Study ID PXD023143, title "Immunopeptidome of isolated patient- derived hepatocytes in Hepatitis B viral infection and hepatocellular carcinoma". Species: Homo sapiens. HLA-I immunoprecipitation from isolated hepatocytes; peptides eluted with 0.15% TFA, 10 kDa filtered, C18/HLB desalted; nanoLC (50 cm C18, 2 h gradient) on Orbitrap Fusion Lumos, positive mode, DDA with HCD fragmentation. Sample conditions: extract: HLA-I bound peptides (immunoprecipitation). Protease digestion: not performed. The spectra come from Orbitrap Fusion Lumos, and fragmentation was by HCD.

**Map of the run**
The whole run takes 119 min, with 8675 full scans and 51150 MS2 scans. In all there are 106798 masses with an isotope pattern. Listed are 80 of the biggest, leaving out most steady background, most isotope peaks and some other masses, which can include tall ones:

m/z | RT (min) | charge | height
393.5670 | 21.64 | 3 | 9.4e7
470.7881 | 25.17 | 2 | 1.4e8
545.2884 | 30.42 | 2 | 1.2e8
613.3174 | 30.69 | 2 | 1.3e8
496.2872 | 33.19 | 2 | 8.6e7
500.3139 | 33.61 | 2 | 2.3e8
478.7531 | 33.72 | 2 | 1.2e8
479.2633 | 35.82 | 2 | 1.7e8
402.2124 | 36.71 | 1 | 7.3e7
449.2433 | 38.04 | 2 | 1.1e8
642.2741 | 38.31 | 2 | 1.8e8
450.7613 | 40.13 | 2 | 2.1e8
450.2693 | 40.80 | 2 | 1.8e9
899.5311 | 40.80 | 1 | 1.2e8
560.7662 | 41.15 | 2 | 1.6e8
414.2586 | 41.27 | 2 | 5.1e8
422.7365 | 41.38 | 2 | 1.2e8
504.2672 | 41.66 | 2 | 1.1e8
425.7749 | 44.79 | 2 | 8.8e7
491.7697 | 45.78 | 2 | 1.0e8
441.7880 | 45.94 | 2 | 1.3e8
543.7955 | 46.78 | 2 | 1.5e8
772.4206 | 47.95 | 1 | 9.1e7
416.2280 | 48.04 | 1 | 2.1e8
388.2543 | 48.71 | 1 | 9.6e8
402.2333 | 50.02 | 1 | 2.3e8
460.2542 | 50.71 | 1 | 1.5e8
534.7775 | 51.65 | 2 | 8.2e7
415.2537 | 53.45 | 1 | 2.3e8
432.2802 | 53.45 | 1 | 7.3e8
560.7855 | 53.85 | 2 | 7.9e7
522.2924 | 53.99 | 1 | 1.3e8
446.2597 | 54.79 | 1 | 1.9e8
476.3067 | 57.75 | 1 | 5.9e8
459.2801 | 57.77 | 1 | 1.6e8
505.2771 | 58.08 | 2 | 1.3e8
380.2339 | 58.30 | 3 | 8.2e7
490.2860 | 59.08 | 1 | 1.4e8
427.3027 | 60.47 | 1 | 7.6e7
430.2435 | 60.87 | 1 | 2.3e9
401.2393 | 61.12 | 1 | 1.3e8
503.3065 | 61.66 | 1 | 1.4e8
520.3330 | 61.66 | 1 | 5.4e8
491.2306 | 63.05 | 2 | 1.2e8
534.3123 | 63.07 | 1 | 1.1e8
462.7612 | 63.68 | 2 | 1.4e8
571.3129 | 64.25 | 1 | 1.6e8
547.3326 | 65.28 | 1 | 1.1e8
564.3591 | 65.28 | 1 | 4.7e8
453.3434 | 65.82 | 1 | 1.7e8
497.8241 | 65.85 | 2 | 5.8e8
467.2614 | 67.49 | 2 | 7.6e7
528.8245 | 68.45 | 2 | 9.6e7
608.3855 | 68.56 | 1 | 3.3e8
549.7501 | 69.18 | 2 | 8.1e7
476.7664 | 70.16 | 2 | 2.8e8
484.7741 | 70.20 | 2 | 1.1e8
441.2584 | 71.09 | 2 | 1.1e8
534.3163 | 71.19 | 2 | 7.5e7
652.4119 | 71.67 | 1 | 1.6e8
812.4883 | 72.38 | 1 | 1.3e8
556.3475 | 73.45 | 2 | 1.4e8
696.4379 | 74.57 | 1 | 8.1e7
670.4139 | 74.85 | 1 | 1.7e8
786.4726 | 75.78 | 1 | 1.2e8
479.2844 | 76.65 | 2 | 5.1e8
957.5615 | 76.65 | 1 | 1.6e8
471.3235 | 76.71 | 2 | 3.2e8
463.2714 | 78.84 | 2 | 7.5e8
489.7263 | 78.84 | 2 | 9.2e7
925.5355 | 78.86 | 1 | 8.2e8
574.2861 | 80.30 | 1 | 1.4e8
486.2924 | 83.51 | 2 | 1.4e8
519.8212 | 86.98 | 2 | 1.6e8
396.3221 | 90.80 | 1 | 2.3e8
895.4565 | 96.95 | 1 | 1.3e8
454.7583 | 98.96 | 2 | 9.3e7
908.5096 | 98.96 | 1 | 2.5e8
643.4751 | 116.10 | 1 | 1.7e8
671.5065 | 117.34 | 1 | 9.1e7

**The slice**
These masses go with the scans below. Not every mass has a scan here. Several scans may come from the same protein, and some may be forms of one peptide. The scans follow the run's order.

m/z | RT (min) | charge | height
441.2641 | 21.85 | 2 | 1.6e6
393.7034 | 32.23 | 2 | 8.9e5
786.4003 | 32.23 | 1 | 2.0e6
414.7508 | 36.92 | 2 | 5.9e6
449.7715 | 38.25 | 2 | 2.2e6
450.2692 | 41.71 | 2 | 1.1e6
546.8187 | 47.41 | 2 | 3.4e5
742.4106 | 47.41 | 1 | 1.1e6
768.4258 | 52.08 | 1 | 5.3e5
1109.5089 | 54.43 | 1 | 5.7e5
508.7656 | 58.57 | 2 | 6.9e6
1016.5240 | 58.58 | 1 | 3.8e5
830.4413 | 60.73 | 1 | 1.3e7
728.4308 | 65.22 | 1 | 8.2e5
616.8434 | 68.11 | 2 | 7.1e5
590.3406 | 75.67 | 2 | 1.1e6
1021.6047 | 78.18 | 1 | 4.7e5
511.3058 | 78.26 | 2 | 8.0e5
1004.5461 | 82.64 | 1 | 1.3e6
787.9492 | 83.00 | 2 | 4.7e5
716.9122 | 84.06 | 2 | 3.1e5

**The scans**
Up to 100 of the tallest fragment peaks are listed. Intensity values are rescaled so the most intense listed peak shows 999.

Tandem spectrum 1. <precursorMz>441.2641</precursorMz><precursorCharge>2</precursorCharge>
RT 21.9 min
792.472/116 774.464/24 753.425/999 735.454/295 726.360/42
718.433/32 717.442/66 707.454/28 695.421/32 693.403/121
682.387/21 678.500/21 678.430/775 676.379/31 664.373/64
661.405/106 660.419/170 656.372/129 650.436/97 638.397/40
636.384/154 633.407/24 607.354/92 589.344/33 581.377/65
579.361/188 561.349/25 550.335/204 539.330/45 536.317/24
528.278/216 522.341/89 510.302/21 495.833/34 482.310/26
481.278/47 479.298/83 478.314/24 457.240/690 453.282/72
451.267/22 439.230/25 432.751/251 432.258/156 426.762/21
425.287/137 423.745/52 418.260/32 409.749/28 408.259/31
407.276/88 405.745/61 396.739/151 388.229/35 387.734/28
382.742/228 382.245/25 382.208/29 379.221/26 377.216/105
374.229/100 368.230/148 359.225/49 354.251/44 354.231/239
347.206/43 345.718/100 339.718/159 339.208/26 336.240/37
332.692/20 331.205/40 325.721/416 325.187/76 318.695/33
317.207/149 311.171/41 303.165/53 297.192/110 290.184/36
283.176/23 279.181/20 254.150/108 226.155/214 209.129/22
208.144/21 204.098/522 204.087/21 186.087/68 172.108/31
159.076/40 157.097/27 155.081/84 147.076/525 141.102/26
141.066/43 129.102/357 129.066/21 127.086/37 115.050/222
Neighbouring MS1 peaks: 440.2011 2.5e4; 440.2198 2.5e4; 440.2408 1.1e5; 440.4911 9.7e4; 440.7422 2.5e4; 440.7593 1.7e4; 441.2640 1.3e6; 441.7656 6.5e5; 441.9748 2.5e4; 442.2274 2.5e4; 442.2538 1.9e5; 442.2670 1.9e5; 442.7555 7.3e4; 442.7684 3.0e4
Peptide call: KPKAPGVGGA
Certainty: 0.99
Also possible: none in contention
Protein: Elastin (ELN, P15502)
Identified fragments:
- 147.08: y2
- 204.10: y3
- 303.17: y4
- 457.24: y6
- 528.28: y7
- 656.37: y8
- 753.43: y9
- 377.22: y9^2
- 226.16: b2
- 354.25: b3
- 425.29: b4
- 522.34: b5
- 579.36: b6
- 290.18: b6^2
- 678.43: b7
- 339.72: b7^2
- 735.45: b8
- 368.23: b8^2
- 792.47: b9
- 396.74: b9^2
- 129.07: y2-H2O
- 186.09: y3-H2O
- 208.14: b2-H2O
- 209.13: b2-NH3
- 336.24: b3-H2O
- 407.28: b4-H2O
- 408.26: b4-NH3
- 561.35: b6-H2O
- 660.42: b7-H2O
- 661.41: b7-NH3
- 331.21: b7-NH3^2
- 717.44: b8-H2O
- 359.23: b8-H2O^2
- 774.46: b9-H2O
- 387.73: b9-H2O^2
- 388.23: b9-NH3^2
- 650.44: a7
- 707.45: a8
- 432.26: p-H2O^2
- 432.75: p-NH3^2
- 115.05: internal GG
- 127.09: internal PG-CO
- 129.10: internal GV-CO
- 155.08: internal PG
- 157.10: internal GV
- 254.15: internal PGV
- 297.19: internal PKA
- 311.17: internal PGVG
- 325.19: internal APGV
- 451.27: internal PKAPG
- 550.34: internal PKAPGV

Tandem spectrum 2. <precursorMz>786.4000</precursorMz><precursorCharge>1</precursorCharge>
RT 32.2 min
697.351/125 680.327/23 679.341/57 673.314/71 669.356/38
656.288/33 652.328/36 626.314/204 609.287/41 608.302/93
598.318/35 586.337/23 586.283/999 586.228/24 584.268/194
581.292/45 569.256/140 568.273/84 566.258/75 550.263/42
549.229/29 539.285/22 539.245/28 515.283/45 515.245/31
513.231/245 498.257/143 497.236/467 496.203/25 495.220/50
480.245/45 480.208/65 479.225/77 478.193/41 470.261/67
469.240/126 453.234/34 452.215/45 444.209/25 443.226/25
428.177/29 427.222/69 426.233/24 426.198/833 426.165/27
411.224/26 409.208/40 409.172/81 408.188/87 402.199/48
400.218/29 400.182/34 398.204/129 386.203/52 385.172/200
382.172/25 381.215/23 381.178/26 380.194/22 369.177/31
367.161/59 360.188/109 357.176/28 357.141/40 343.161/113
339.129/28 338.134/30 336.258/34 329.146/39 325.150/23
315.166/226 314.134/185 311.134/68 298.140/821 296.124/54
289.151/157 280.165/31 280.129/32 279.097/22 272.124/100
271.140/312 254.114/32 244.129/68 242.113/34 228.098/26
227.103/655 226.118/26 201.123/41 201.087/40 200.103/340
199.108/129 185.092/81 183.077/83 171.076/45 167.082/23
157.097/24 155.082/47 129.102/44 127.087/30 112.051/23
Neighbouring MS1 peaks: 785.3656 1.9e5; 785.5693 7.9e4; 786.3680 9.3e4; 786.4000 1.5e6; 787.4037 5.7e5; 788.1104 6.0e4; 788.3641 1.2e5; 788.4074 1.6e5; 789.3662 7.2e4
Peptide call: ISPEAQAA
Certainty: 0.99
Also possible: none in contention
Protein: Elastin (ELN, P15502)
Identified fragments:
- 289.15: y3
- 360.19: y4
- 586.28: y6
- 673.31: y7
- 201.12: b2
- 427.22: b4
- 498.26: b5
- 626.31: b6
- 697.35: b7
- 271.14: y3-H2O
- 343.16: y4-NH3
- 568.27: y6-H2O
- 569.26: y6-NH3
- 656.29: y7-NH3
- 409.21: b4-H2O
- 480.25: b5-H2O
- 608.30: b6-H2O
- 609.29: b6-NH3
- 679.34: b7-H2O
- 680.33: b7-NH3
- 470.26: a5
- 598.32: a6
- 669.36: a7
- 280.13: internal PEA-H2O
- 296.12: internal SPE-H2O
- 298.14: internal PEA
- 311.13: internal EAQ-H2O
- 314.13: internal SPE
- 329.15: internal EAQ
- 385.17: internal SPEA
- 400.18: internal EAQA
- 426.20: internal PEAQ
- 497.24: internal PEAQA

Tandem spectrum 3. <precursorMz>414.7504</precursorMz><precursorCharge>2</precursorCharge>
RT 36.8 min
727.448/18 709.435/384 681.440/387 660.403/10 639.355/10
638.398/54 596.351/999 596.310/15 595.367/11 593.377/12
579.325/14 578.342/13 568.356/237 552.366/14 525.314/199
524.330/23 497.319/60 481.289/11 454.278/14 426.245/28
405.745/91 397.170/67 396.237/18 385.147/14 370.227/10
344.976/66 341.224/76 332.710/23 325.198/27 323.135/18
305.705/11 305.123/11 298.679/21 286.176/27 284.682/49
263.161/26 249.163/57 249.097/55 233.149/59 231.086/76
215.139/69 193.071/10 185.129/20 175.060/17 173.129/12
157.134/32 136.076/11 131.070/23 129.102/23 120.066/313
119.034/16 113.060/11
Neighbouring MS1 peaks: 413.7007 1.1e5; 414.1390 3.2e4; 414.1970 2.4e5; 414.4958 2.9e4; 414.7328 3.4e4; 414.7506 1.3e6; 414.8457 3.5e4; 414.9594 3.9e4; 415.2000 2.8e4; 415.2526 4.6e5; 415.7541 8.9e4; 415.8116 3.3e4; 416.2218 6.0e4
Peptide call: APRTVALT
Certainty: 0.99
Also possible: none in contention
Protein: HLA class II histocompatibility antigen, DP beta 1 chain (HLA-DPB1, P04440)
Identified fragments:
- 120.07: y1
- 233.15: y2
- 660.40: y6
- 325.20: b3
- 426.25: b4
- 525.31: b5
- 263.16: b5^2
- 596.35: b6
- 298.68: b6^2
- 709.44: b7
- 215.14: y2-H2O
- 286.18: y3-H2O
- 370.23: y7-H2O^2
- 578.34: b6-H2O
- 579.33: b6-NH3
- 497.32: a5
- 568.36: a6
- 681.44: a7
- 405.75: p-H2O^2
- 157.13: internal AL-CO
- 185.13: internal AL
- 454.28: internal PRTV
- 638.40: internal PRTVAL

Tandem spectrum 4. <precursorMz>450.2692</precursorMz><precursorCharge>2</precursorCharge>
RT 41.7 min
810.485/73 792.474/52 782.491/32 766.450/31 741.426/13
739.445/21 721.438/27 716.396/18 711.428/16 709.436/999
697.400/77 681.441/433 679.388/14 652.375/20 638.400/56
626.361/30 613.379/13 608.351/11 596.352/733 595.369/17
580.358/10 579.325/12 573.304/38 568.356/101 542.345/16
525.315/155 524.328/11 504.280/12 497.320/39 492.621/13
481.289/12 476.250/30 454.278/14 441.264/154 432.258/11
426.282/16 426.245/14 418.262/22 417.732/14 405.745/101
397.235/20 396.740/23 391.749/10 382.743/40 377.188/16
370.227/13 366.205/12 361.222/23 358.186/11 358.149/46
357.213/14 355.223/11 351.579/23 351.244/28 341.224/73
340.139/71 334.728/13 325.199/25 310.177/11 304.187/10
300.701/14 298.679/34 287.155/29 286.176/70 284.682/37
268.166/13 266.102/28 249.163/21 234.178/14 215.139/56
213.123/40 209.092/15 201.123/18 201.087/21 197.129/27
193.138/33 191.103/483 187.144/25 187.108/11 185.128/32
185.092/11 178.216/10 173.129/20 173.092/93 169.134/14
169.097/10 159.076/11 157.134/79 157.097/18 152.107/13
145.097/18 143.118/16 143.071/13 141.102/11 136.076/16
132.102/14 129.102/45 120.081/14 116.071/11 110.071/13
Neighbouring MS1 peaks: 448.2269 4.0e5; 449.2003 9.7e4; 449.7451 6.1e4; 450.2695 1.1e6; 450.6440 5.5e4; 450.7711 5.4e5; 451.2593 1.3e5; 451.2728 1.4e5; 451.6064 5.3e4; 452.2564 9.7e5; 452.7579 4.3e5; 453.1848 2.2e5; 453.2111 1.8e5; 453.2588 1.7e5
Against scan 3, the neutral mass is about 71.04 Da heavier. The peaks in common include that scan's b3, b4, b5, b6, b6^2 and b7. Shifted by that mass: that scan's y1 to 191.10 (y2 here), y2 to 304.19 (y3 here).
Peptide call: APRTVALTA
Certainty: 0.99
Also possible: none in contention
Protein: HLA class II histocompatibility antigen, DP beta 1 chain (HLA-DPB1, P04440)
Identified fragments:
- 191.10: y2
- 304.19: y3
- 169.10: b2
- 325.20: b3
- 426.25: b4
- 525.32: b5
- 596.35: b6
- 298.68: b6^2
- 709.44: b7
- 355.22: b7^2
- 810.49: b8
- 405.75: b8^2
- 173.09: y2-H2O
- 286.18: y3-H2O
- 357.21: y4-H2O
- 579.33: b6-NH3
- 792.47: b8-H2O
- 396.74: b8-H2O^2
- 397.24: b8-NH3^2
- 141.10: a2
- 497.32: a5
- 568.36: a6
- 681.44: a7
- 782.49: a8
- 441.26: p-H2O^2
- 157.13: internal AL-CO
- 173.13: internal TV-CO
- 185.13: internal AL
- 187.14: internal LT-CO
- 197.13: internal LT-H2O
- 201.12: internal TV
- 215.14: internal LT
- 454.28: internal PRTV
- 638.40: internal PRTVAL

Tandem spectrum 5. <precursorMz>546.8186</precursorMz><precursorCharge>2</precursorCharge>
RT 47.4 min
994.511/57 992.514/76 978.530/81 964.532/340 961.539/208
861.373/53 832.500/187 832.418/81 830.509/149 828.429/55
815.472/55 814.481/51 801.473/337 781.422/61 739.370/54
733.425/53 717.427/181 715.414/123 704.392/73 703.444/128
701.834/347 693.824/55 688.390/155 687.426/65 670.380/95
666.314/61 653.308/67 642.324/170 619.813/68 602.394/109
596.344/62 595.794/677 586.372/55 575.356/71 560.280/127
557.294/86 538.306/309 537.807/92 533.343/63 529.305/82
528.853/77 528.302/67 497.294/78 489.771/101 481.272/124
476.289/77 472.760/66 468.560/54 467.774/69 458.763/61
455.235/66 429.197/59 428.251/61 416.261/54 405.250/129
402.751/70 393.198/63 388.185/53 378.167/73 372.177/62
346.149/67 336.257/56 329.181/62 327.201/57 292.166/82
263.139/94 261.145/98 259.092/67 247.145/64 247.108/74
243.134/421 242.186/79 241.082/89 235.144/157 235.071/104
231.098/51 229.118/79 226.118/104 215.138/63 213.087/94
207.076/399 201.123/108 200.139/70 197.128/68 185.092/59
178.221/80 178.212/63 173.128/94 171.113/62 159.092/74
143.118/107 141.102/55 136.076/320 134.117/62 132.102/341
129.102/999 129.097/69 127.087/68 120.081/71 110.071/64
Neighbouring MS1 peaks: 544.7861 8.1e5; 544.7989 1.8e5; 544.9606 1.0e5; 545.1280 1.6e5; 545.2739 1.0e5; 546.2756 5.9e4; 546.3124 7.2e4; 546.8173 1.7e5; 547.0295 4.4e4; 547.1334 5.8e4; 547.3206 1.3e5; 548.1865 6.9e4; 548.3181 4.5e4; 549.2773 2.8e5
Peptide call: KYLKAVEEL
Certainty: 0.99
Also possible: none in contention
Protein: Nesprin-2 (SYNE2, Q8WXH0)
Identified fragments:
- 132.10: y1
- 261.15: y2
- 688.39: y6
- 801.47: y7
- 964.53: y8
- 292.17: b2
- 405.25: b3
- 533.34: b4
- 703.44: b6
- 832.50: b7
- 961.54: b8
- 481.27: b8^2
- 243.13: y2-H2O
- 372.18: y3-H2O
- 670.38: y6-H2O
- 586.37: b5-H2O
- 814.48: b7-H2O
- 815.47: b7-NH3
- 472.76: b8-NH3^2
- 537.81: p-H2O^2
- 538.31: p-NH3^2
- 428.25: internal KAVE
- 429.20: internal AVEE
- 476.29: internal YLKA
- 136.08: imm Y

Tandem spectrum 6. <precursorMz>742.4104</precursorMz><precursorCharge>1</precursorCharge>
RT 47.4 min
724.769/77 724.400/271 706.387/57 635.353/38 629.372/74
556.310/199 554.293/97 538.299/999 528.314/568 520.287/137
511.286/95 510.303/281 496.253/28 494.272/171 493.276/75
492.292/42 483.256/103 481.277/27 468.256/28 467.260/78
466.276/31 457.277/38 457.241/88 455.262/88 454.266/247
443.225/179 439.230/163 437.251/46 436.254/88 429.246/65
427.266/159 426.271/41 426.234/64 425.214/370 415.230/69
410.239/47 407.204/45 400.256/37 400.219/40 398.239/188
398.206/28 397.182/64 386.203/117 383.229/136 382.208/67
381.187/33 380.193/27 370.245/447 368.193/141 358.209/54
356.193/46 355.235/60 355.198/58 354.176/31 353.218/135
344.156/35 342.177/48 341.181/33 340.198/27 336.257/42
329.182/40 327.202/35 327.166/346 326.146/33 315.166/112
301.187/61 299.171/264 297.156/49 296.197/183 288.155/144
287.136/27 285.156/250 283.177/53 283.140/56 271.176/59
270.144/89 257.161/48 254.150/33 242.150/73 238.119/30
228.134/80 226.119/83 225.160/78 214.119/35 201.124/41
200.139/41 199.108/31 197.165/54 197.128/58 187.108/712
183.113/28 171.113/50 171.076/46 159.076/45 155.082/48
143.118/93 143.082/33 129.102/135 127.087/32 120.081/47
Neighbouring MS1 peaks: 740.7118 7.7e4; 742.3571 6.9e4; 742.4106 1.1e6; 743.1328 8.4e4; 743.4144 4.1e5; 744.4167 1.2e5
Peptide call: GIAGVGTPA
Certainty: 0.99
Also possible: none in contention
Protein: Elastin (ELN, P15502)
Identified fragments:
- 187.11: y2
- 288.16: y3
- 171.11: b2
- 242.15: b3
- 299.17: b4
- 398.24: b5
- 455.26: b6
- 556.31: b7
- 270.14: y3-H2O
- 327.17: y4-H2O
- 426.23: y5-H2O
- 483.26: y6-H2O
- 554.29: y7-H2O
- 437.25: b6-H2O
- 538.30: b7-H2O
- 635.35: b8-H2O
- 143.12: a2
- 271.18: a4
- 370.25: a5
- 427.27: a6
- 528.31: a7
- 724.40: p-H2O
- 214.12: internal GVG
- 228.13: internal AGV
- 285.16: internal AGVG
- 315.17: internal GVGT
- 355.20: internal VGTP

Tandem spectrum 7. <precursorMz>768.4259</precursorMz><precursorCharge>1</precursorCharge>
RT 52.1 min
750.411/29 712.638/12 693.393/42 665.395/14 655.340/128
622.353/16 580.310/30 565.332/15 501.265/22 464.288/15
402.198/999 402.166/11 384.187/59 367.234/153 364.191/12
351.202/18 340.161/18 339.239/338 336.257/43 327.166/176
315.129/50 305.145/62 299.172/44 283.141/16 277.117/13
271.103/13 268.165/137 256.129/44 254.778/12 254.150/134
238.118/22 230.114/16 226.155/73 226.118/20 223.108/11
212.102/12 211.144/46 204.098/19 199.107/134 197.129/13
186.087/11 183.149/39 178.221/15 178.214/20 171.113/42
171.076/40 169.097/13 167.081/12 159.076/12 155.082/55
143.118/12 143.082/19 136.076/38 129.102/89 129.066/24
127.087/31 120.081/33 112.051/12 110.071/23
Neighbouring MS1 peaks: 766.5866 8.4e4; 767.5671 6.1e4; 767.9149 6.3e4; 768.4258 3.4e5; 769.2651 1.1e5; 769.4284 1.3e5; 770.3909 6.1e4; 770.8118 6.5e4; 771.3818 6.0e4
Peptide call: LPGVPTGAG
Certainty: 0.99
Also possible: none in contention
Protein: Elastin (ELN, P15502)
Identified fragments:
- 204.10: y3
- 305.15: y4
- 402.20: y5
- 501.27: y6
- 655.34: y8
- 211.14: b2
- 268.17: b3
- 367.23: b4
- 464.29: b5
- 565.33: b6
- 622.35: b7
- 693.39: b8
- 129.07: y2-H2O
- 186.09: y3-H2O
- 384.19: y5-H2O
- 183.15: a2
- 339.24: a4
- 665.40: a8
- 750.41: p-H2O
- 127.09: internal PG-CO
- 155.08: internal PG
- 159.08: internal TG
- 171.11: internal PT-CO
- 197.13: internal VP
- 199.11: internal PT
- 212.10: internal TGA-H2O
- 230.11: internal TGA
- 238.12: internal PTG-H2O
- 254.15: internal PGV
- 256.13: internal PTG
- 327.17: internal PTGA
- 351.20: internal PGVP

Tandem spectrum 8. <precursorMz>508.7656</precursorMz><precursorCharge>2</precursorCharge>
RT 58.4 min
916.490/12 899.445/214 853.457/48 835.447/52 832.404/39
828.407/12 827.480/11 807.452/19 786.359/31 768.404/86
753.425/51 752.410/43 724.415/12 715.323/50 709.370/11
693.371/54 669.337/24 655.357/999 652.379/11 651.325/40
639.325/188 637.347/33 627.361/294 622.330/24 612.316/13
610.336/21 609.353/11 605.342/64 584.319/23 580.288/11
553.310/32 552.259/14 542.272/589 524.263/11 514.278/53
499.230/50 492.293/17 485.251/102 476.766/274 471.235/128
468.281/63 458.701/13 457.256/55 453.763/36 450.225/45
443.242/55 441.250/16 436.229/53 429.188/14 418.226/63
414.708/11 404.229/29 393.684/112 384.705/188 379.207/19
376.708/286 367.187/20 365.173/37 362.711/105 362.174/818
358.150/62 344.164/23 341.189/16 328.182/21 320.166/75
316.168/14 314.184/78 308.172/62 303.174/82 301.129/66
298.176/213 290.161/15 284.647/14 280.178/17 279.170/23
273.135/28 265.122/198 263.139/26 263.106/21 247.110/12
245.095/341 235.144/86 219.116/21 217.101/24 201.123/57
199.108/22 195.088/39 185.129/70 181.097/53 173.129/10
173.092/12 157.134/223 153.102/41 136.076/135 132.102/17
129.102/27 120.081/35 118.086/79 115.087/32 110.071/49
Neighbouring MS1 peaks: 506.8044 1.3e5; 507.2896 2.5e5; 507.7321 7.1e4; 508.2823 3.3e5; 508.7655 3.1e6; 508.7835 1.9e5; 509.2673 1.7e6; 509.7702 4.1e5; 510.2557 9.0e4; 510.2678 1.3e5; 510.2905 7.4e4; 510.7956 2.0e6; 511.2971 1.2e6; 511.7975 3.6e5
Peptide call: AIYHGIPM[+15.9949]V
Certainty: 0.99
Also possible: none in contention
Protein: UDP-glucuronosyltransferase 2B15 (UGT2B15, P54855) (or a close relative)
Identified fragments:
- 118.09: y1
- 265.12: y2
- 362.17: y3
- 669.34: y6
- 832.40: y7
- 185.13: b2
- 485.25: b4
- 542.27: b5
- 655.36: b6
- 328.18: b6^2
- 752.41: b7
- 376.71: b7^2
- 899.45: b8
- 450.23: b8^2
- 201.12: y2-CH4SO
- 247.11: y2-H2O
- 298.18: y3-CH4SO
- 344.16: y3-H2O
- 468.28: y5-CH4SO
- 605.34: y6-CH4SO
- 768.40: y7-CH4SO
- 524.26: b5-H2O
- 637.35: b6-H2O
- 835.45: b8-CH4SO
- 157.13: a2
- 457.26: a4
- 514.28: a5
- 627.36: a6
- 724.42: a7
- 476.77: p-CH4SO^2
- 195.09: internal HG
- 217.10: internal PM[+15.9949]-CO
- 245.10: internal PM[+15.9949]
- 273.14: internal YH-CO
- 301.13: internal YH
- 308.17: internal HGI
- 358.15: internal YHG
- 471.24: internal IYHG
- 110.07: imm H
- 136.08: imm Y

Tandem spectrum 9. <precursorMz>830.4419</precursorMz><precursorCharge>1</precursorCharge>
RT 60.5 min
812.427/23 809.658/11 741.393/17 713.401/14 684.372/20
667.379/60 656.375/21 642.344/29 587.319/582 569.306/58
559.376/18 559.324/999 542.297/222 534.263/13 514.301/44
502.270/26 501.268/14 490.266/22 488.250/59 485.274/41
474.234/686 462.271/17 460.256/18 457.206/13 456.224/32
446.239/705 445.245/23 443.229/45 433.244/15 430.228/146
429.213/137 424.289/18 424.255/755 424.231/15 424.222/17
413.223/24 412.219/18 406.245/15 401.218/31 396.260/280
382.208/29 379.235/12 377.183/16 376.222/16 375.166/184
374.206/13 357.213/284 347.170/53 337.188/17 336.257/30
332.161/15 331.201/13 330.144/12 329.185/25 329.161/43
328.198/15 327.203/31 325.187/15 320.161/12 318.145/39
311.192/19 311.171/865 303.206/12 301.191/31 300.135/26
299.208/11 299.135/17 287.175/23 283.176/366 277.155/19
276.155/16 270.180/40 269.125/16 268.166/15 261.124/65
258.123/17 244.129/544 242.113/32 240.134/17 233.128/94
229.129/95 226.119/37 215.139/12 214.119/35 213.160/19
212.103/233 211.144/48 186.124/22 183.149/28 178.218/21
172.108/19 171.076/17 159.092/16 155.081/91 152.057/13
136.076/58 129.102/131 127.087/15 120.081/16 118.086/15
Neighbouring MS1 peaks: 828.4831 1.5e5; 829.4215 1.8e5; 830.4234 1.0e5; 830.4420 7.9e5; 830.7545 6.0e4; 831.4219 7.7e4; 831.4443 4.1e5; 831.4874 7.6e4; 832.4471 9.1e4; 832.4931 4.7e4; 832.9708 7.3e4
Peptide call: YPGGVLPGA
Certainty: 0.99
Also possible: none in contention
Protein: Elastin (ELN, P15502)
Identified fragments:
- 244.13: y3
- 357.21: y4
- 667.38: y8
- 261.12: b2
- 318.15: b3
- 375.17: b4
- 474.23: b5
- 587.32: b6
- 684.37: b7
- 741.39: b8
- 226.12: y3-H2O
- 456.22: b5-H2O
- 569.31: b6-H2O
- 233.13: a2
- 347.17: a4
- 446.24: a5
- 559.32: a6
- 656.38: a7
- 713.40: a8
- 812.43: p-H2O
- 212.10: internal PGG
- 214.12: internal GGV
- 268.17: internal LPG
- 270.18: internal GVL
- 311.17: internal PGGV
- 327.20: internal GGVL
- 424.26: internal PGGVL
- 136.08: imm Y

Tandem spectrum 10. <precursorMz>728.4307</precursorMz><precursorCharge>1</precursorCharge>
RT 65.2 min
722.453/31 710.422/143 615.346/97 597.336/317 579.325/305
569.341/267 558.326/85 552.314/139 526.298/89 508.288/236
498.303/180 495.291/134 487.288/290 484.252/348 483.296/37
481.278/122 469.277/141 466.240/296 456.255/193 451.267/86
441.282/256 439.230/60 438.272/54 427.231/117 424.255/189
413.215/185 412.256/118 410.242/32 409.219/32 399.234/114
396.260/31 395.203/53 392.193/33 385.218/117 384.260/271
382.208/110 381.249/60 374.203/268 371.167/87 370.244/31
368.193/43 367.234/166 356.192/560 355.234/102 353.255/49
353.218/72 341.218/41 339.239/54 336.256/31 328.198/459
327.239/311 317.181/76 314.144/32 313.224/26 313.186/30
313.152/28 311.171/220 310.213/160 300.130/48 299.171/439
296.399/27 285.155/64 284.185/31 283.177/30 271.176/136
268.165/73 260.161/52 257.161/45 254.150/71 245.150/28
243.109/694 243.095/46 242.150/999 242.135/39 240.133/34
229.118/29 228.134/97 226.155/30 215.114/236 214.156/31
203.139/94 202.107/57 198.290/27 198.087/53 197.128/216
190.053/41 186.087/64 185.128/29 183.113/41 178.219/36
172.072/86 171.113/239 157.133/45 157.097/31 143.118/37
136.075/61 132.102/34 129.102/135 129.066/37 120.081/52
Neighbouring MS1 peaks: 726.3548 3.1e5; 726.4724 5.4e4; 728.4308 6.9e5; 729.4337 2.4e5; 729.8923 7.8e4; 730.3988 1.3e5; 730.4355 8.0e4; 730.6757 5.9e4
Peptide call: LGALGGGAL
Certainty: 0.99
Also possible: none in contention
Protein: Elastin (ELN, P15502)
Identified fragments:
- 132.10: y1
- 203.14: y2
- 260.16: y3
- 317.18: y4
- 374.20: y5
- 487.29: y6
- 558.33: y7
- 615.35: y8
- 171.11: b2
- 242.15: b3
- 355.23: b4
- 412.26: b5
- 469.28: b6
- 526.30: b7
- 597.34: b8
- 185.13: y2-H2O
- 299.17: y4-H2O
- 451.27: b6-H2O
- 508.29: b7-H2O
- 579.33: b8-H2O
- 143.12: a2
- 214.16: a3
- 327.24: a4
- 384.26: a5
- 441.28: a6
- 498.30: a7
- 569.34: a8
- 710.42: p-H2O
- 172.07: internal GGG
- 186.09: internal GGA
- 228.13: internal LGG
- 243.11: internal GGGA
- 285.16: internal LGGG

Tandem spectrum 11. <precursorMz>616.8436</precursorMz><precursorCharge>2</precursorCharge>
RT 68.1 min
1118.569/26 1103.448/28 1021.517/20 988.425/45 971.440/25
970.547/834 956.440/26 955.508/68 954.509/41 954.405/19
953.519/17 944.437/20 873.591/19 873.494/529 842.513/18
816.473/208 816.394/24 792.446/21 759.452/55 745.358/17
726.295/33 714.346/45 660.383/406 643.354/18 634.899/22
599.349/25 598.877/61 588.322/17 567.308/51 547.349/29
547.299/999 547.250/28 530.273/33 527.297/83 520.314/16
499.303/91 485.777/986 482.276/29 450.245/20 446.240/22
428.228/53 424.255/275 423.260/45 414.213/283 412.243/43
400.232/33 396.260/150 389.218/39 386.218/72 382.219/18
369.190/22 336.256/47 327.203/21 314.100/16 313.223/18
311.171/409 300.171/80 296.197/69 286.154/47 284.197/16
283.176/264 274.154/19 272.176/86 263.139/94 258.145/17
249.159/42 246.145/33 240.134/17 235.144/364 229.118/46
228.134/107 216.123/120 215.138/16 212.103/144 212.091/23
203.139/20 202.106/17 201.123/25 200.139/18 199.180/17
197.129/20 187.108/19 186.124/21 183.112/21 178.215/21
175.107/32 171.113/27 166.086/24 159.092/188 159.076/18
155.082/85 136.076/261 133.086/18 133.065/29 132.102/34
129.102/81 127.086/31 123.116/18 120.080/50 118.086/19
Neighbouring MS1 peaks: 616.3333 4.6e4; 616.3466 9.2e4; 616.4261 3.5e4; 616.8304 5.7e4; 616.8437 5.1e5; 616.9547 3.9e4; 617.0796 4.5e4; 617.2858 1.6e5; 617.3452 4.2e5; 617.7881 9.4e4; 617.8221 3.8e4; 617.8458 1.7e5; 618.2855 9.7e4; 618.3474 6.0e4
Peptide call: VYPGGVLPGARF
Certainty: 0.99
Also possible: none in contention
Protein: Elastin (ELN, P15502)
Identified fragments:
- 166.09: y1
- 450.25: y4
- 547.30: y5
- 660.38: y6
- 759.45: y7
- 816.47: y8
- 873.49: y9
- 970.55: y10
- 485.78: y10^2
- 567.31: y11^2
- 263.14: b2
- 530.27: y5-NH3
- 643.35: y6-NH3
- 953.52: y10-NH3
- 235.14: a2
- 127.09: internal PG-CO
- 155.08: internal PG
- 212.10: internal PGG
- 311.17: internal PGGV
- 327.20: internal GGVL
- 382.22: internal PGAR
- 424.26: internal PGGVL
- 120.08: imm F
- 136.08: imm Y

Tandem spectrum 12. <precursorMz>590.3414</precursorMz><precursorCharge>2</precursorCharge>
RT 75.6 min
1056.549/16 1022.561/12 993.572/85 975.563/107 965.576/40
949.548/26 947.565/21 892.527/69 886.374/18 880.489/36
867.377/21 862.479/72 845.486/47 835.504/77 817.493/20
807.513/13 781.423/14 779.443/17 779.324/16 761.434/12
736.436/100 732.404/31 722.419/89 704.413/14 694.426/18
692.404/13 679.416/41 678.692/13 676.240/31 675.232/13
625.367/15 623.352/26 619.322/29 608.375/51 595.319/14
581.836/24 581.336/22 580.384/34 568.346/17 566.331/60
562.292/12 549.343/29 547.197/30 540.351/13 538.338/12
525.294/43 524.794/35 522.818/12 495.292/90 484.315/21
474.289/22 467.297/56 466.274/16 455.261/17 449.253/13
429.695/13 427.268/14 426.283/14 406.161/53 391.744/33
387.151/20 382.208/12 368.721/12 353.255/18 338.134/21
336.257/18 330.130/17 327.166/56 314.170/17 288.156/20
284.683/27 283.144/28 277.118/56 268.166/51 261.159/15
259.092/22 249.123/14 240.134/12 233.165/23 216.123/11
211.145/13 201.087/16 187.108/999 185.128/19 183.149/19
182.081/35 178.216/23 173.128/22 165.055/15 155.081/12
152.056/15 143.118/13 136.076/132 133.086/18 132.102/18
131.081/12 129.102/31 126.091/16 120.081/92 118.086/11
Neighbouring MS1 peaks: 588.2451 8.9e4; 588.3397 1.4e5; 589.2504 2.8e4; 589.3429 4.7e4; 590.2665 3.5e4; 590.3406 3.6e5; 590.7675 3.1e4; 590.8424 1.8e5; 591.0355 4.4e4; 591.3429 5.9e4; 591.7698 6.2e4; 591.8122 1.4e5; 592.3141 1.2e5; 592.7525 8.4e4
Relative to scan 6, this peptide measures about 437.27 Da heavier. Recurring here: scan 6's y2 and y3. Moved by the same mass: that scan's b2 to 608.38 (b7 here), b3 to 679.42 (b8 here), b4 to 736.44 (b9 here), b5 to 835.50 (b10 here), b6 to 892.53 (b11 here).
Peptide call: IPGIGGIAGVGTPA
Certainty: 0.99
Also possible: none in contention
Protein: Elastin (ELN, P15502)
Identified fragments:
- 187.11: y2
- 288.16: y3
- 211.15: b2
- 268.17: b3
- 495.29: b6
- 608.38: b7
- 679.42: b8
- 736.44: b9
- 835.50: b10
- 892.53: b11
- 993.57: b12
- 327.17: y4-H2O
- 781.42: y10-H2O
- 817.49: b10-H2O
- 975.56: b12-H2O
- 183.15: a2
- 467.30: a6
- 580.38: a7
- 807.51: a10
- 965.58: a12
- 581.34: p-H2O^2
- 155.08: internal PG
- 185.13: internal IA
- 382.21: internal PGIGG
- 581.84: p-H2O^2 iso1

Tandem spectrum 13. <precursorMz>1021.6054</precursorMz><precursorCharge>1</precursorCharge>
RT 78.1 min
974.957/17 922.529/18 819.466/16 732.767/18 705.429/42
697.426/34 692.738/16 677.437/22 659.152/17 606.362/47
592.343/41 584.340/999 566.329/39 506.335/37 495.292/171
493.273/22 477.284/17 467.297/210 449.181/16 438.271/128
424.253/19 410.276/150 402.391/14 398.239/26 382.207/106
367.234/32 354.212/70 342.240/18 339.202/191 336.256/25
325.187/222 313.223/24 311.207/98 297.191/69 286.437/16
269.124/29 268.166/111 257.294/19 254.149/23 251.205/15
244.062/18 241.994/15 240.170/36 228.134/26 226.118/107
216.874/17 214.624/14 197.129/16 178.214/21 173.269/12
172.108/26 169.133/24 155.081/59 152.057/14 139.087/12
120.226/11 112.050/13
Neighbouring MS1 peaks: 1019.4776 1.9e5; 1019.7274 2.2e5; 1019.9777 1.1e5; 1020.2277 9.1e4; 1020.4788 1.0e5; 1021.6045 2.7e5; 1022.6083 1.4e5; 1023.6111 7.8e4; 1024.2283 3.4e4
Peptide call: VPGAIPGIGGIA
Certainty: 0.99
Also possible: none in contention
Protein: Elastin (ELN, P15502)
Identified fragments:
- 584.34: y7
- 697.43: y8
- 922.53: y11
- 197.13: b2
- 254.15: b3
- 325.19: b4
- 438.27: b5
- 592.34: b7
- 705.43: b8
- 819.47: b10
- 169.13: a2
- 297.19: a4
- 410.28: a5
- 677.44: a8
- 155.08: internal PG
- 226.12: internal PGA
- 228.13: internal GIG
- 268.17: internal IPG
- 339.20: internal PGAI
- 382.21: internal PGIGG
- 493.27: internal PGAIPG
- 495.29: internal PGIGGI

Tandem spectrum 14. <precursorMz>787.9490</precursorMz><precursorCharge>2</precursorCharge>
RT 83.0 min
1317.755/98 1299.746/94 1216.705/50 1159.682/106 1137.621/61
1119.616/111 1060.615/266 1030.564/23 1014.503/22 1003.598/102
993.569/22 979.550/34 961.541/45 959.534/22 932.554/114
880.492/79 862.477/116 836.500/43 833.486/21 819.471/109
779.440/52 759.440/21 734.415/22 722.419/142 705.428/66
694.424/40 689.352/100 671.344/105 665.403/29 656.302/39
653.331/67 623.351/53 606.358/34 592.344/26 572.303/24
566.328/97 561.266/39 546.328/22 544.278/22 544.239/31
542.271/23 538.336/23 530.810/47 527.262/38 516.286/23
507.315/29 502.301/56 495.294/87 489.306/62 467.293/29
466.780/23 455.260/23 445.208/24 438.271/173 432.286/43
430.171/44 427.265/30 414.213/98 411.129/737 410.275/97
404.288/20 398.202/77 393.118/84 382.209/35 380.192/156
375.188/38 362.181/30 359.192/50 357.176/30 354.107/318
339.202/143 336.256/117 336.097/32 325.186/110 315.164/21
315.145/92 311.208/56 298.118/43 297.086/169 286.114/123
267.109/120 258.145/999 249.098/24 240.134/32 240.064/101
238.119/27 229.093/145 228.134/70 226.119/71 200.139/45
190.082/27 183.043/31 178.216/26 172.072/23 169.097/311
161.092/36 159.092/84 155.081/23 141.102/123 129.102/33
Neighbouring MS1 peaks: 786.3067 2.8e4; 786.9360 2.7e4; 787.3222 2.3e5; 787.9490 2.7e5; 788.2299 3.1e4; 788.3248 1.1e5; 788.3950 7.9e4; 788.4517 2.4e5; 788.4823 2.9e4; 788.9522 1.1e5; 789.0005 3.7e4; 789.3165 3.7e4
Against scan 13, the neutral mass is about 553.29 Da heavier. The peaks in common include scan 13's b4, b5, b7, b8 and b10. Shifted by that mass: scan 13's y7 to 1137.62 (y14 here).
Peptide call: VPGAIPGIGGIAGVGTPAA
Certainty: 0.99
Also possible: none in contention
Protein: Elastin (ELN, P15502)
Identified fragments:
- 161.09: y2
- 258.15: y3
- 359.19: y4
- 572.30: y7
- 1137.62: y14
- 325.19: b4
- 438.27: b5
- 592.34: b7
- 705.43: b8
- 819.47: b10
- 932.55: b11
- 1003.60: b12
- 1060.62: b13
- 1159.68: b14
- 1216.71: b15
- 1317.76: b16
- 240.13: y3-H2O
- 398.20: y5-H2O
- 1119.62: y14-H2O
- 1299.75: b16-H2O
- 410.28: a5
- 779.44: p-NH3^2
- 226.12: internal PGA
- 228.13: internal GIG
- 315.16: internal GVGT
- 339.20: internal PGAI
- 382.21: internal PGIGG
- 495.29: internal PGIGGI

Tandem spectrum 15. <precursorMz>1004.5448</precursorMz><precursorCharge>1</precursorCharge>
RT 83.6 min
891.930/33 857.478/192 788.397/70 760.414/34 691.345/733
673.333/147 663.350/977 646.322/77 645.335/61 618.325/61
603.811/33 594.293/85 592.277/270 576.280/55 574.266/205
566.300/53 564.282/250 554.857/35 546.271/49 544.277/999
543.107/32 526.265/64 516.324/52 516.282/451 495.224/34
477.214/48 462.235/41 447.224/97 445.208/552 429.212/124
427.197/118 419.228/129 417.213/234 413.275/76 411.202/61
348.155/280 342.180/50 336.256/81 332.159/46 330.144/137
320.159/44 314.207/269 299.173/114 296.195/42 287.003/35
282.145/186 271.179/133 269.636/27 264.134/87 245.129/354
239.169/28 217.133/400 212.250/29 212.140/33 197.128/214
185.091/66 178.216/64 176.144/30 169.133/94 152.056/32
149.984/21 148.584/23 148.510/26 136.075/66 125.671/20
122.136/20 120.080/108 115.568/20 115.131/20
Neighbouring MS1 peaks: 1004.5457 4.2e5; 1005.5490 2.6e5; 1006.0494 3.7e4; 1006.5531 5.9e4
Peptide call: FPPSYVPVV
Certainty: 0.99
Also possible: none in contention
Protein: UDP-glucuronosyltransferase 2B15 (UGT2B15, P54855) (or a close relative)
Identified fragments:
- 314.21: y3
- 413.28: y4
- 857.48: y8
- 245.13: b2
- 342.18: b3
- 429.21: b4
- 592.28: b5
- 691.35: b6
- 788.40: b7
- 296.20: y3-H2O
- 411.20: b4-H2O
- 574.27: b5-H2O
- 673.33: b6-H2O
- 217.13: a2
- 564.28: a5
- 663.35: a6
- 264.13: internal PPS-H2O
- 282.15: internal PPS
- 330.14: internal PSY-H2O
- 348.16: internal PSY
- 445.21: internal PPSY
- 447.22: internal PSYV
- 544.28: internal PPSYV
- 120.08: imm F
- 136.08: imm Y

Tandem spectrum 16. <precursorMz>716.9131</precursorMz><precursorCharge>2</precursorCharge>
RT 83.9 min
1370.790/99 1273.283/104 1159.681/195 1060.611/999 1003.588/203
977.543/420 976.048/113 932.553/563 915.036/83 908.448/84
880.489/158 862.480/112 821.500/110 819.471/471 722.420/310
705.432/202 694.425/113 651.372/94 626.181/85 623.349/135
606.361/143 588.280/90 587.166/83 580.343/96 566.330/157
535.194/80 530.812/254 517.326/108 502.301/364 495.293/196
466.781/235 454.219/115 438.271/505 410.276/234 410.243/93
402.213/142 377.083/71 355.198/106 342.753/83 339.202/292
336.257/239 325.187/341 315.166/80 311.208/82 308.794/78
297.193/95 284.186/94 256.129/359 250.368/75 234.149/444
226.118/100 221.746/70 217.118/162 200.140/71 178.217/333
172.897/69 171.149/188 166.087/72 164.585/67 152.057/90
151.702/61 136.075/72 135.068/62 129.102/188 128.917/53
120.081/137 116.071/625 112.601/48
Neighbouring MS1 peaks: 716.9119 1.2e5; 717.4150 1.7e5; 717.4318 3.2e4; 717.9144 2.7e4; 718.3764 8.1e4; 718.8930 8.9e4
Against scan 14, this peptide measures about 142.07 Da lighter. Shared peaks include that scan's b4, b5, b8, b10, b11, b12, b13 and b14. Shifted by that mass: that scan's y3 to 116.07 (y1 here), y4 to 217.12 (y2 here).
Peptide call: VPGAIPGIGGIAGVGTP
Certainty: 0.95
Also possible: none in contention
Protein: Elastin (ELN, P15502)
Identified fragments:
- 116.07: y1
- 217.12: y2
- 325.19: b4
- 438.27: b5
- 705.43: b8
- 819.47: b10
- 932.55: b11
- 1003.59: b12
- 1060.61: b13
- 1159.68: b14
- 256.13: y3-H2O
- 355.20: y4-H2O
- 880.49: y11-H2O
- 977.54: y12-H2O
- 297.19: a4
- 410.28: a5
- 226.12: internal PGA
- 315.17: internal GVGT
- 339.20: internal PGAI
- 495.29: internal PGIGGI

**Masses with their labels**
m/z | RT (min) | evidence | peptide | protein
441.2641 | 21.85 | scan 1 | KPKAPGVGGA | ELN
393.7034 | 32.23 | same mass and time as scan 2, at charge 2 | ISPEAQAA | ELN
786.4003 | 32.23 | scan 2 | ISPEAQAA | ELN
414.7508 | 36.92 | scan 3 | APRTVALT | HLA-DPB1
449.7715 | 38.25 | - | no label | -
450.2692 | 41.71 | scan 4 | APRTVALTA | HLA-DPB1
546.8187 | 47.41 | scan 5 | KYLKAVEEL | SYNE2
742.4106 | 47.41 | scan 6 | GIAGVGTPA | ELN
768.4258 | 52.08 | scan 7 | LPGVPTGAG | ELN
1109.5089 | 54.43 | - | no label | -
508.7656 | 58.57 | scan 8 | AIYHGIPM[+15.9949]V | UGT2B15 (or a close relative)
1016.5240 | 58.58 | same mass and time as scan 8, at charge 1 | AIYHGIPM[+15.9949]V | UGT2B15 (or a close relative)
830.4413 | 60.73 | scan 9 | YPGGVLPGA | ELN
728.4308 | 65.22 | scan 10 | LGALGGGAL | ELN
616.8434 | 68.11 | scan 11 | VYPGGVLPGARF | ELN
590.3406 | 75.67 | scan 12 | IPGIGGIAGVGTPA | ELN
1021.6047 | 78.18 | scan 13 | VPGAIPGIGGIA | ELN
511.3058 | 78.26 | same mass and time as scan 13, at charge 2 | VPGAIPGIGGIA | ELN
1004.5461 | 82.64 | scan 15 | FPPSYVPVV | UGT2B15 (or a close relative)
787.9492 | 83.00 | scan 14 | VPGAIPGIGGIAGVGTPAA | ELN
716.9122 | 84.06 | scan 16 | VPGAIPGIGGIAGVGTP | ELN

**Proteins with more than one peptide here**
- Scans 1, 2, 6, 7, 9, 10, 11, 12, 13, 14 and 16: 11 peptides of Elastin (ELN, P15502). These scans cover residues 48-56, 149-160, 166-174, 176-185, 285-303 and 437-444 of its 786 residues.
- Scans 3 and 4: 2 peptides of HLA class II histocompatibility antigen, DP beta 1 chain (HLA-DPB1, P04440). These scans cover residues 9-17 of its 258 residues.
- Scans 8 and 15: 2 peptides of UDP-glucuronosyltransferase 2B15 (UGT2B15, P54855). These scans cover residues 190-198 and 384-392 of its 530 residues. Each could also come from a close relative.